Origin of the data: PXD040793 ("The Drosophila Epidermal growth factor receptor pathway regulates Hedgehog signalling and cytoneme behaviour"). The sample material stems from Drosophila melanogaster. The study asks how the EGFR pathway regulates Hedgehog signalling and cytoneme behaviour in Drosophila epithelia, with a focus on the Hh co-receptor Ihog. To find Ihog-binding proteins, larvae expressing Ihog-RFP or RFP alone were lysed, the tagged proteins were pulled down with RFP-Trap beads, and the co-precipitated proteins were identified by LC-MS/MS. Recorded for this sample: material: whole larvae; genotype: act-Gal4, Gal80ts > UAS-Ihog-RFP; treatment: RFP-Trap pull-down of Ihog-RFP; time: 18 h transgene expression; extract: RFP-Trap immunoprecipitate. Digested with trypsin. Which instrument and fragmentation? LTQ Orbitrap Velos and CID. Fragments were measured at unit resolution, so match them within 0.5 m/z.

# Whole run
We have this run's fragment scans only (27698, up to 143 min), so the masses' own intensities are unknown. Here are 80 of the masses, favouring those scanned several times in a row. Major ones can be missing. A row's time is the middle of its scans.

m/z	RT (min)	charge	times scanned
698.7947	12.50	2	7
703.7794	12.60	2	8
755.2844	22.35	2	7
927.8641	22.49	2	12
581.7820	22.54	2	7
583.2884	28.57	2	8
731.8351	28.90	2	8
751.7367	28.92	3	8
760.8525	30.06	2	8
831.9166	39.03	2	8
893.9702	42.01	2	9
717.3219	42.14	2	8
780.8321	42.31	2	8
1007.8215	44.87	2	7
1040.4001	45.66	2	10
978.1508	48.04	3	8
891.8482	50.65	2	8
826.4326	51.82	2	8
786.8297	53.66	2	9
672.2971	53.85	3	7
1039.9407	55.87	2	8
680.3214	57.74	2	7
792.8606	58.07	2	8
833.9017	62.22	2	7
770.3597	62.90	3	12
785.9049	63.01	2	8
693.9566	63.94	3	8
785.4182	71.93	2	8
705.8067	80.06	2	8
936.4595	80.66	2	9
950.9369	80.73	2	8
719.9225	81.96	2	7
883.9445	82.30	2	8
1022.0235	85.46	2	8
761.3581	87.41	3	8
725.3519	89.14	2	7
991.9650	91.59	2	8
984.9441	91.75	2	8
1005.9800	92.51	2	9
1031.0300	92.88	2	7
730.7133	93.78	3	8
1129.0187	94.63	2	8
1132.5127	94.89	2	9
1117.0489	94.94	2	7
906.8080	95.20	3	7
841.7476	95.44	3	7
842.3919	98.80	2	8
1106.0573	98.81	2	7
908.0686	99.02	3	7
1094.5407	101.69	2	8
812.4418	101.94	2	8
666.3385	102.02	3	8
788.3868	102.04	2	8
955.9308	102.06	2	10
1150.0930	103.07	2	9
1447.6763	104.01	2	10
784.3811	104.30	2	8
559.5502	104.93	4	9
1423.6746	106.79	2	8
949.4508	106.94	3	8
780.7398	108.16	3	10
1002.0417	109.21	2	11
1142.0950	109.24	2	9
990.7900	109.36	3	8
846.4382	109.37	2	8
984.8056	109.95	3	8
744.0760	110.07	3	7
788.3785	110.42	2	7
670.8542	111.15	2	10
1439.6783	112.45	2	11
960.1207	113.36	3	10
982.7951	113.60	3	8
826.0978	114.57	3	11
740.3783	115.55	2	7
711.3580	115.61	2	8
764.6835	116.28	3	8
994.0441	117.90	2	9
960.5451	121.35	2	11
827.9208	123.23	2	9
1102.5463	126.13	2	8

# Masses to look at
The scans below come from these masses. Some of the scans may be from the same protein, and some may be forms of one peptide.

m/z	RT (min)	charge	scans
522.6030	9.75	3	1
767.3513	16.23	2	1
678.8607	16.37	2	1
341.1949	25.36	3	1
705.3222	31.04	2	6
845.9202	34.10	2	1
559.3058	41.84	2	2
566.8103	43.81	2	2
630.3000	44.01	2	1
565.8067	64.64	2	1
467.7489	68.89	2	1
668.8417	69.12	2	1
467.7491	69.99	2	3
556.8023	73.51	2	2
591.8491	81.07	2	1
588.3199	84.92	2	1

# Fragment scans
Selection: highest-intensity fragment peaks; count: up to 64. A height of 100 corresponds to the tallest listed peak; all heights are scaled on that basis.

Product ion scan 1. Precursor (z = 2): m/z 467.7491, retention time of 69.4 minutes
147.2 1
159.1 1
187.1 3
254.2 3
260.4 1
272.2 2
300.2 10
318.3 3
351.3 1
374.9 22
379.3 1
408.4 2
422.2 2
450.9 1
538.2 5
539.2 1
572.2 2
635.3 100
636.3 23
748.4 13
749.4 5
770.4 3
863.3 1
Assignments:
y1+ 147.2
y5+ 635.3
y5++ 318.3
y6+ 748.4
y6++ 374.9
b2+ 187.1
b3+ 300.2
b7-H2O+ 770.4
a2+ 159.1
a3+ 272.2
y5+ M+1 636.3
y6+ M+1 749.4
Call: SVLMEDLK
How sure: confident
Alternative assignments: nothing close
Protein: Intermembrane lipid transfer protein Vps13D (Vps13D, Q9VU08)

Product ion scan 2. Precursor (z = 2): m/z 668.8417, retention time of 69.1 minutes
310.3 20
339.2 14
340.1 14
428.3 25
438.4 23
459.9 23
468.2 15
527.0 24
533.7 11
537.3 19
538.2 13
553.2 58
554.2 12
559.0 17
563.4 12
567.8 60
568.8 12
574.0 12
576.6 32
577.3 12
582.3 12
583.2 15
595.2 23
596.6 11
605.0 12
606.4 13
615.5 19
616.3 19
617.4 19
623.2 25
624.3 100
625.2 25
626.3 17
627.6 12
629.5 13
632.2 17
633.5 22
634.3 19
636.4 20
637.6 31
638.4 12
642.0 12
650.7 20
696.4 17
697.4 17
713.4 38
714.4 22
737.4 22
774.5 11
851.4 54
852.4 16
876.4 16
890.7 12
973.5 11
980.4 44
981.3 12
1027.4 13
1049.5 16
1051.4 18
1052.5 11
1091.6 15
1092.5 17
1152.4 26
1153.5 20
Assignments:
y2+ 310.3
y3+ 438.4
y4+ 553.2
y5+ 624.3
y6+ 737.4
y7+ 851.4
y8+ 980.4
y9+ 1051.4
y10+ 1152.4
y10++ 576.6
y11++ 633.5
b7+ 713.4
b10+ 1027.4
y10-H2O++ 567.8
b4-H2O+ 339.2
b5-H2O+ 468.2
b6-H2O+ 582.3
b6-NH3+ 583.2
y4+ M+1 554.2
y5+ M+1 625.2
b7+ M+1 714.4
y7+ M+1 852.4
y8+ M+1 981.3
y9+ M+1 1052.5
y10+ M+1 1153.5
Call: ALTAENLADQYK
How sure: confident
Alternative assignments: nothing close
Protein: HL08109p (Acaa, Q9VL70)

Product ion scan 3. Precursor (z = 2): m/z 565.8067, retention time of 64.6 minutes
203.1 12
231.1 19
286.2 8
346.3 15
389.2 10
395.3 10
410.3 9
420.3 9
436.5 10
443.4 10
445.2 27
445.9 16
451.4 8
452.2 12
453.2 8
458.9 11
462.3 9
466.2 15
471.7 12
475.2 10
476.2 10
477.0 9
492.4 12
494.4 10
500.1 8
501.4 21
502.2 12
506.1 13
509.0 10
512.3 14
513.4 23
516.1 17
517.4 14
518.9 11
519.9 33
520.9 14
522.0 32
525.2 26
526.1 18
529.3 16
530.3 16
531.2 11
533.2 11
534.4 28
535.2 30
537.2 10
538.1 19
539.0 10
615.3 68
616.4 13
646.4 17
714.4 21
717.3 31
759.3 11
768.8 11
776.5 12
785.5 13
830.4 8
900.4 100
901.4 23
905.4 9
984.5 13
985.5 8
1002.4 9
Assignments:
y4+ 501.4
y5+ 615.3
y6+ 714.4
y7+ 785.5
y8+ 900.4
b2+ 231.1
b5+ 516.1
b9+ 984.5
a2+ 203.1
a4+ 389.2
y5+ M+1 616.4
y8+ M+1 901.4
b9+ M+1 985.5
Call: TEDAVNQLLK
How sure: confident
Alternative assignments: nothing close
Protein: Fatty acid synthase (FASN2, M9PB21)

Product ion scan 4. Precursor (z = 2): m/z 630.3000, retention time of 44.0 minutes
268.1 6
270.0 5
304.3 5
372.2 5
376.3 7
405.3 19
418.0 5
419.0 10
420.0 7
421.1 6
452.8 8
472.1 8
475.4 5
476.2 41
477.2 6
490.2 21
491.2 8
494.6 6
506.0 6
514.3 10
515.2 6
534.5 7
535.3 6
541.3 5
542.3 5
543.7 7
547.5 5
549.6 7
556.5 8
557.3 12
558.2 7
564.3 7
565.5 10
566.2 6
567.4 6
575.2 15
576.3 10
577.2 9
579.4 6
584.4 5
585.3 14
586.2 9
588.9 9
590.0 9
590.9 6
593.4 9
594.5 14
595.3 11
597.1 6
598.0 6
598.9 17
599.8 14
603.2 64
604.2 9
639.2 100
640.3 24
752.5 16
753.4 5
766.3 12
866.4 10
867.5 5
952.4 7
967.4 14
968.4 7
Assignments:
y2+ 304.3
y3+ 405.3
y4+ 476.2
y5+ 639.2
y6+ 752.5
y7+ 866.4
y8+ 967.4
b3-H2O+ 376.3
b4-H2O+ 490.2
b5-H2O+ 603.2
b6-H2O+ 766.3
y4+ M+1 477.2
b5-H2O+ M+1 604.2
y5+ M+1 640.3
y6+ M+1 753.4
y7+ M+1 867.5
y8+ M+1 968.4
Call: EYTNIYATER
How sure: confident
Alternative assignments: nothing close
Protein: Exocyst complex component 7 (Exo70, Q9VSJ8)

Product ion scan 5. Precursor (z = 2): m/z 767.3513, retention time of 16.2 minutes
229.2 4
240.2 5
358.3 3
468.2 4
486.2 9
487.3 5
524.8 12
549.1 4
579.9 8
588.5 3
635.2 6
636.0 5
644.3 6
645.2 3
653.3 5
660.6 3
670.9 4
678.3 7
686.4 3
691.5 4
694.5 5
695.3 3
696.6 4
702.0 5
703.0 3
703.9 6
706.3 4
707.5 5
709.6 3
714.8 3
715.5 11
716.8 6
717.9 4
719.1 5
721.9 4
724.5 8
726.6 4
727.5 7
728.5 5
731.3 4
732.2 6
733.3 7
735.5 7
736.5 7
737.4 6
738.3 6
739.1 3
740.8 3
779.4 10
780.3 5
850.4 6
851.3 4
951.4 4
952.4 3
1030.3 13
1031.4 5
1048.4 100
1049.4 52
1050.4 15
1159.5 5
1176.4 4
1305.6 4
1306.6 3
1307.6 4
Assignments:
y5+ 549.1
y6+ 678.3
y7+ 779.4
y8+ 850.4
y9+ 951.4
y10+ 1048.4
y10++ 524.8
y12+ 1305.6
y12++ 653.3
b2+ 229.2
b3+ 358.3
b4+ 486.2
y10-H2O+ 1030.3
y11-NH3+ 1159.5
y11-H2O++ 579.9
b4-H2O+ 468.2
y7+ M+1 780.3
y9+ M+1 952.4
y10+ M+1 1049.4
y12+ M+1 1306.6
Call: VEEQPTATEDATDK
How sure: confident
Alternative assignments: nothing close
Protein: ATP-dependent helicase brm (brm, P25439)

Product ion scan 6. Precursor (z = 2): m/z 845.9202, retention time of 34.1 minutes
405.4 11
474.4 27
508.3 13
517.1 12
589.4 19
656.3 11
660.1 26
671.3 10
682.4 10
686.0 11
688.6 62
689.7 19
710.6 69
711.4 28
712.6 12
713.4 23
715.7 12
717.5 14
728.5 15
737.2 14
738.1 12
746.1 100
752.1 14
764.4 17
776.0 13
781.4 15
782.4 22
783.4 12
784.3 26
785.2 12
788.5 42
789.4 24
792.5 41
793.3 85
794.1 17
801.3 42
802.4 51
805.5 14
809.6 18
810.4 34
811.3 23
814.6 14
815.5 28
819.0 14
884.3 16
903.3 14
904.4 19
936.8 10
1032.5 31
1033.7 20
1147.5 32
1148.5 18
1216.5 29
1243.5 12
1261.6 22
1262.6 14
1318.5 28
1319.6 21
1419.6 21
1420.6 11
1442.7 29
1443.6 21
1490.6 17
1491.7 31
Assignments:
y4+ 474.4
y5+ 589.4
y6+ 717.5
y7+ 788.5
y8+ 903.3
y9+ 1032.5
y10+ 1147.5
y11+ 1261.6
y12+ 1318.5
y12++ 660.1
y13+ 1419.6
y13++ 710.6
y14+ 1490.6
y14++ 746.1
y15++ 810.4
b12+ 1216.5
b14+ 1442.7
y11-H2O+ 1243.5
b9-H2O+ 884.3
y7+ M+1 789.4
y9+ M+1 1033.7
y10+ M+1 1148.5
y11+ M+1 1262.6
y12+ M+1 1319.6
y13+ M+1 1420.6
b14+ M+1 1443.6
Call: AQATGNDEDAKDLITK isolated at M+1
How sure: confident
Alternative assignments: nothing close
Protein: ATP-dependent helicase brm (brm, P25439)

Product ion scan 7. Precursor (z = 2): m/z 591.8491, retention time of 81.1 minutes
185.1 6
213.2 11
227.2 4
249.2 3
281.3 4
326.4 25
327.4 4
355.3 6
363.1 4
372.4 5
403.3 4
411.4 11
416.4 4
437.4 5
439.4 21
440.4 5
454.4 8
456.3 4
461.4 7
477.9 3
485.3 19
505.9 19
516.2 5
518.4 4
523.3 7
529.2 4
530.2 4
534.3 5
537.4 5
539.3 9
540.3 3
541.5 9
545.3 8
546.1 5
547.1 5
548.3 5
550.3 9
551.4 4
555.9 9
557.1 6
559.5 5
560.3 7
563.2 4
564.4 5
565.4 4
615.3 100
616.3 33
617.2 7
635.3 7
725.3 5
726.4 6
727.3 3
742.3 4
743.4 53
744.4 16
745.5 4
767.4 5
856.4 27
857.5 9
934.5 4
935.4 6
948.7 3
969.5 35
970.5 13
Assignments:
y3+ 403.3
y4+ 518.4
y5+ 615.3
y6+ 743.4
y7+ 856.4
y8+ 969.5
y8++ 485.3
b2+ 213.2
b3+ 326.4
b4+ 439.4
y6-H2O+ 725.3
y6-NH3+ 726.4
b5-NH3+ 550.3
a2+ 185.1
a4+ 411.4
a5+ 539.3
b4+ M+1 440.4
b5-NH3+ M+1 551.4
y5+ M+1 616.3
y6-NH3+ M+1 727.3
y6+ M+1 744.4
y7+ M+1 857.5
y8+ M+1 970.5
Call: VILLQPDIDR isolated at M+1
How sure: confident
Alternative assignments: nothing close
Protein: Exocyst complex component 7 (Exo70, Q9VSJ8)

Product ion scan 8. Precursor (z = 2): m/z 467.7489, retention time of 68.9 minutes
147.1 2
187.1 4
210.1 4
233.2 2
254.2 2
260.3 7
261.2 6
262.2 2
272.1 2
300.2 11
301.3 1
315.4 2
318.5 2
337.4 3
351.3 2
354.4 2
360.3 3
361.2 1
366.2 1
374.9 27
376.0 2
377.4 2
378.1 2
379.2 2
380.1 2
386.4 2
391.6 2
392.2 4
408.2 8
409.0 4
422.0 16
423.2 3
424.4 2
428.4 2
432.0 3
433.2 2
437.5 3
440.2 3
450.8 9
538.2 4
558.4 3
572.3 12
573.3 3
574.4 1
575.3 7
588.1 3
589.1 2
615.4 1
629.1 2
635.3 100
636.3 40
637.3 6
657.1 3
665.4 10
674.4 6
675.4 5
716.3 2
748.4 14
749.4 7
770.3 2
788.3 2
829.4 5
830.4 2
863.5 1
The same precursor as scan 1. The peaks in common include scan 1's b2+, b3+, y5+, y6+ and y6++.
Assignments:
y2+ 260.3
y5+ 635.3
y6+ 748.4
y6++ 374.9
b2+ 187.1
b3+ 300.2
y7-H2O+ 829.4
b7-H2O+ 770.3
a3+ 272.1
y5+ M+1 636.3
y6+ M+1 749.4
Call: SVLMEDLK
How sure: probable
Alternative assignments: nothing close
Protein: Intermembrane lipid transfer protein Vps13D (Vps13D, Q9VU08)

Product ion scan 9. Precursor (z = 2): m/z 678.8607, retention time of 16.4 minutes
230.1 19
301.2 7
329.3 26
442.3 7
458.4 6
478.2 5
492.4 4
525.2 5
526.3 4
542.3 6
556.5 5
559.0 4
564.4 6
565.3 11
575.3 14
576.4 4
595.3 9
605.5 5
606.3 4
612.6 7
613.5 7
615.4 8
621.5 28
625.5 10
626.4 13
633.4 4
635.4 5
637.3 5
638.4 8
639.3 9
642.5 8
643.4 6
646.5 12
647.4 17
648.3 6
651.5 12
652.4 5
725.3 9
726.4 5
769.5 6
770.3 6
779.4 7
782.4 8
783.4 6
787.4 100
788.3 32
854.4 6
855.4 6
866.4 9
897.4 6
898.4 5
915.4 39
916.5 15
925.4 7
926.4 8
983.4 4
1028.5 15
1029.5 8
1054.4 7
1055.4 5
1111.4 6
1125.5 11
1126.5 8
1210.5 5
Assignments:
y5+ 575.3
y7+ 787.4
y8+ 915.4
y8++ 458.4
y9+ 1028.5
y10++ 564.4
y11++ 621.5
b2+ 230.1
b3+ 329.3
b4+ 442.3
b7+ 782.4
b9+ 983.4
b10+ 1111.4
b11+ 1210.5
y7-H2O+ 769.5
y7-NH3+ 770.3
y8-H2O+ 897.4
a3+ 301.2
a5+ 542.3
a6+ 639.3
y5+ M+1 576.4
y7+ M+1 788.3
y8+ M+1 916.5
y9+ M+1 1029.5
Call: DNVIKPDSNQVK
How sure: confident
Alternative assignments: nothing close
Protein: Zinc finger protein swm (swm, Q9VIV2)

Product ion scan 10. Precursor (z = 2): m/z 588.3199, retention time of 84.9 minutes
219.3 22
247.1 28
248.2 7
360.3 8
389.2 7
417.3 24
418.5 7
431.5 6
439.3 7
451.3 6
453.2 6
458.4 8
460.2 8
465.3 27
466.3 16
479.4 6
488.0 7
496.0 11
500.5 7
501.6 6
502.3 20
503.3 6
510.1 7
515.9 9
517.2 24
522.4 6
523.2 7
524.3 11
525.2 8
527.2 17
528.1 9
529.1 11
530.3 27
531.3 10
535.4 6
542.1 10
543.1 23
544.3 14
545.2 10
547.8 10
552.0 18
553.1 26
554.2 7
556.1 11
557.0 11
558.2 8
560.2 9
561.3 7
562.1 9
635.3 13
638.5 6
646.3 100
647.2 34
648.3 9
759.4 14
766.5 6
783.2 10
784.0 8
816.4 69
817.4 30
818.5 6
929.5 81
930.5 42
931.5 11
Assignments:
y6+ 646.3
y7+ 759.4
y8+ 816.4
y9+ 929.5
y9++ 465.3
b2+ 247.1
b3+ 360.3
b4+ 417.3
b5+ 530.3
a2+ 219.3
a4+ 389.2
a5+ 502.3
b4+ M+1 418.5
b5+ M+1 531.3
y6+ M+1 647.2
y8+ M+1 817.4
y9+ M+1 930.5
Call: FVIGLPDSAEK
How sure: probable
Alternative assignments: nothing close
Protein: Acyl-coenzyme A oxidase (Acox3, B7Z028)

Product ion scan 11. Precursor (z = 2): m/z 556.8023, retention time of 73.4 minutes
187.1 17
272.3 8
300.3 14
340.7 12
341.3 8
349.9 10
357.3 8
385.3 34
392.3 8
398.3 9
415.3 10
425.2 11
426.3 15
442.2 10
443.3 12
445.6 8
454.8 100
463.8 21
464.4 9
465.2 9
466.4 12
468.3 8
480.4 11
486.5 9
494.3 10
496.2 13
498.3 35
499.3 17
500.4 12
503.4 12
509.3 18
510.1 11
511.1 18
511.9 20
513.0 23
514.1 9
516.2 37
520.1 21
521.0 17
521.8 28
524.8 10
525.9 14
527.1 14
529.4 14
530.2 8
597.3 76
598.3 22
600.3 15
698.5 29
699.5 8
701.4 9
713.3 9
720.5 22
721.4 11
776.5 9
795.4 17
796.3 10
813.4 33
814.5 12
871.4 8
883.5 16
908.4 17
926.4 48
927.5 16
Assignments:
y3+ 385.3
y5+ 597.3
y6+ 698.5
y6++ 349.9
y7+ 813.4
y8+ 926.4
y8++ 463.8
b2+ 187.1
b4+ 415.3
b5+ 516.2
y7-H2O+ 795.4
y8-H2O+ 908.4
y8-H2O++ 454.8
y5+ M+1 598.3
y6+ M+1 699.5
y7+ M+1 814.5
y8+ M+1 927.5
Call: SVLDTPDLPR
How sure: confident
Alternative assignments: nothing close
Protein: Fatty acid synthase (FASN2, M9PB21)

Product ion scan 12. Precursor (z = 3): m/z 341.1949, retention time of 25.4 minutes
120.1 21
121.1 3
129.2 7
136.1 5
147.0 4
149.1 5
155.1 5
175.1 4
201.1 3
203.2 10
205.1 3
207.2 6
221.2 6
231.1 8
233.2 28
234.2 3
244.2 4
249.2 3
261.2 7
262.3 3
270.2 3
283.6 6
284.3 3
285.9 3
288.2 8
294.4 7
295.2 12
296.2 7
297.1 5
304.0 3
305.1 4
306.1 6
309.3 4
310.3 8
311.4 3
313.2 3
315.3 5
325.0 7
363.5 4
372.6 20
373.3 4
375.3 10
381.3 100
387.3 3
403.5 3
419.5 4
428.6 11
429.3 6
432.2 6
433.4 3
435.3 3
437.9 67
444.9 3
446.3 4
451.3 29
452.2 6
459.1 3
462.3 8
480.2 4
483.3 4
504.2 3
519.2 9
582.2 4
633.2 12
Assignments:
y1+ 175.1
y2+ 288.2
y3+ 375.3
y4+ 504.2
y5+ 633.2
y6++ 381.3
y7++ 437.9
b2+ 261.2
a2+ 233.2
Imm-F 120.1
Call: FIKEESLR
How sure: confident
Alternative assignments: nothing close
Protein: Eukaryotic translation initiation factor 3 subunit C (eIF3c, A1ZAX1)

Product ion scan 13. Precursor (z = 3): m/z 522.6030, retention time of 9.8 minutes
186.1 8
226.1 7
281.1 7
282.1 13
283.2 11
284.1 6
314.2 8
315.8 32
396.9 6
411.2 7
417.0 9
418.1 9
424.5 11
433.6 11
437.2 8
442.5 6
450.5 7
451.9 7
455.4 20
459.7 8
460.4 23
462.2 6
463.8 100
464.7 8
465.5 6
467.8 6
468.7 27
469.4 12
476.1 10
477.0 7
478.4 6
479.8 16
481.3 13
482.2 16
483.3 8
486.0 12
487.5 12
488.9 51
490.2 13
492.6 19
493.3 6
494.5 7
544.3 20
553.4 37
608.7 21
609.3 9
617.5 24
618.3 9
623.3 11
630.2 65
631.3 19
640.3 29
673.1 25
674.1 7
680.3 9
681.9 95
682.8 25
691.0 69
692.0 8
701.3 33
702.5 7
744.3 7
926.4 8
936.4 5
Assignments:
y4+ 462.2
y6+ 630.2
y6++ 315.8
y7+ 701.3
y9+ 926.4
y9++ 463.8
y13++ 691.0
b2+ 186.1
b4+ 411.2
b6+ 640.3
b8++ 433.6
b9+ 936.4
b9++ 468.7
b12++ 617.5
y13-H2O++ 681.9
b6-NH3+ 623.3
y6+ M+1 631.3
y7+ M+1 702.5
Call: GKPQTQPQAPAEGEK
How sure: confident
Alternative assignments: nothing close
Protein: Protein penguin (peng, O61345)

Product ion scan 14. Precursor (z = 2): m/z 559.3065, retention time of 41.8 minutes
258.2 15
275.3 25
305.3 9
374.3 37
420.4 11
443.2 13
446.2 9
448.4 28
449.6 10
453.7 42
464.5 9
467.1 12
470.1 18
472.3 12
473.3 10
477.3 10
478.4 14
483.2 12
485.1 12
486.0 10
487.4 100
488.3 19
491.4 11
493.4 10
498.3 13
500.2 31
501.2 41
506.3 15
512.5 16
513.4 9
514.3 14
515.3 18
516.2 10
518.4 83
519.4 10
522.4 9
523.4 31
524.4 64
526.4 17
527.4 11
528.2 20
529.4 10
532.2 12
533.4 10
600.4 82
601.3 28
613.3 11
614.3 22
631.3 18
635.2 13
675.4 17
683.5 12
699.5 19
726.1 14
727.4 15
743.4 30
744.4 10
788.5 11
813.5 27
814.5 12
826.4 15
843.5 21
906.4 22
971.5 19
Assignments:
y2+ 275.3
y3+ 374.3
y4+ 487.4
y5+ 600.4
y6+ 699.5
y7+ 813.5
b3+ 305.3
b5+ 518.4
b6+ 631.3
b8+ 843.5
b9+ 971.5
b5-H2O+ 500.2
b5-NH3+ 501.2
b6-H2O+ 613.3
b6-NH3+ 614.3
b7-NH3+ 727.4
y4+ M+1 488.3
b5+ M+1 519.4
y5+ M+1 601.3
y7+ M+1 814.5
Call: SGC[Carbamidomethyl]NVLLVQK
How sure: confident
Alternative assignments: nothing close
Protein: T-complex protein 1 subunit delta (CCT4, Q9VK69)

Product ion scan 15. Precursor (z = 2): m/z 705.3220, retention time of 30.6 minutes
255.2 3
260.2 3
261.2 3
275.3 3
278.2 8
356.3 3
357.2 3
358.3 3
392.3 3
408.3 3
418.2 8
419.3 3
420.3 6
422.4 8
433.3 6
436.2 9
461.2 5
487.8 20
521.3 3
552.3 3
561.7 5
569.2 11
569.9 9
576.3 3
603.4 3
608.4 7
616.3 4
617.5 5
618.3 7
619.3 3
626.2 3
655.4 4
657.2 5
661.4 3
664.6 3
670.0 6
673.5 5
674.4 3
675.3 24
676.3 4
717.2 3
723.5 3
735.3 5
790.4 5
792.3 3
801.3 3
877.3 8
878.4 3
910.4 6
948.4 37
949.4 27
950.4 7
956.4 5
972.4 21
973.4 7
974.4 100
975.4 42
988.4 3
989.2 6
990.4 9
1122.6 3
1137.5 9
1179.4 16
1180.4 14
Assignments: none
Call: not identified

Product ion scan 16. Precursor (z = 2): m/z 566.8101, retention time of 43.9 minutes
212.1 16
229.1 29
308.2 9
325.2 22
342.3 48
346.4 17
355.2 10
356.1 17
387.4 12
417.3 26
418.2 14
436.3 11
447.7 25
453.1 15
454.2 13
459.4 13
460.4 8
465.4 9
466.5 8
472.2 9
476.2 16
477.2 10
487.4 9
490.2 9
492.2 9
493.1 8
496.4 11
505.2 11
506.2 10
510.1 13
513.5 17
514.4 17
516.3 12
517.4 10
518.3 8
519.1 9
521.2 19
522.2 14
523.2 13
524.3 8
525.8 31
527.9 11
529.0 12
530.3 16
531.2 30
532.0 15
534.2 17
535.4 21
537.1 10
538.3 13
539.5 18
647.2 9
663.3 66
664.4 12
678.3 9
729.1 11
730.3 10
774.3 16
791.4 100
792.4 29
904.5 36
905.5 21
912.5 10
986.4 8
Assignments:
y4+ 417.3
y6+ 663.3
y7+ 791.4
y8+ 904.5
b2+ 229.1
b3+ 342.3
b9+ 986.4
b2-NH3+ 212.1
b3-NH3+ 325.2
y6+ M+1 664.4
y7+ M+1 792.4
y8+ M+1 905.5
Call: NNIQVFAAQK
How sure: confident
Alternative assignments: nothing close
Protein: Acyl-coenzyme A oxidase (Acox3, B7Z028)

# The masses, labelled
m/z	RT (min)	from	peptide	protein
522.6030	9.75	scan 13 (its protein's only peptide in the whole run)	GKPQTQPQAPAEGEK	peng (rests on one peptide)
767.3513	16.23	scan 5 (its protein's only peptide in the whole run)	VEEQPTATEDATDK	brm (rests on one peptide)
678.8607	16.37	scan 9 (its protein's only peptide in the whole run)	DNVIKPDSNQVK	swm (rests on one peptide)
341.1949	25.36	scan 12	FIKEESLR	eIF3c
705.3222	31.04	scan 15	not assigned	-
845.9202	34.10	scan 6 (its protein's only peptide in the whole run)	AQATGNDEDAKDLITK isolated at M+1	brm (rests on one peptide)
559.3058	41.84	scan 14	SGC[Carbamidomethyl]NVLLVQK	CCT4
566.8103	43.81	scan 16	NNIQVFAAQK	Acox3
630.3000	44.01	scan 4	EYTNIYATER	Exo70
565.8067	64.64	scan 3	TEDAVNQLLK	FASN2
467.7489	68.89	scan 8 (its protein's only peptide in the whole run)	SVLMEDLK	Vps13D (rests on one peptide)
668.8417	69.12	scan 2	ALTAENLADQYK	Acaa
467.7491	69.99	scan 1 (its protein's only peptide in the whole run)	SVLMEDLK	Vps13D (rests on one peptide)
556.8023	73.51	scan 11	SVLDTPDLPR	FASN2
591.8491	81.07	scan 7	VILLQPDIDR isolated at M+1	Exo70
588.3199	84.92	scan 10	FVIGLPDSAEK	Acox3

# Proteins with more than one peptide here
- Scans 3 and 11: 2 peptides of Fatty acid synthase (FASN2, M9PB21). These scans cover residues 454-463 and 634-643 of its 2410 residues.
- Scans 4 and 7: 2 peptides of Exocyst complex component 7 (Exo70, Q9VSJ8). These scans cover residues 208-217 and 388-397 of its 693 residues.
- Scans 5 and 6: 2 peptides of ATP-dependent helicase brm (brm, P25439). These scans cover residues 706-735 of its 1638 residues.
- Scans 10 and 16: 2 peptides of Acyl-coenzyme A oxidase (Acox3, B7Z028). These scans cover residues 575-584 and 601-611 of its 724 residues.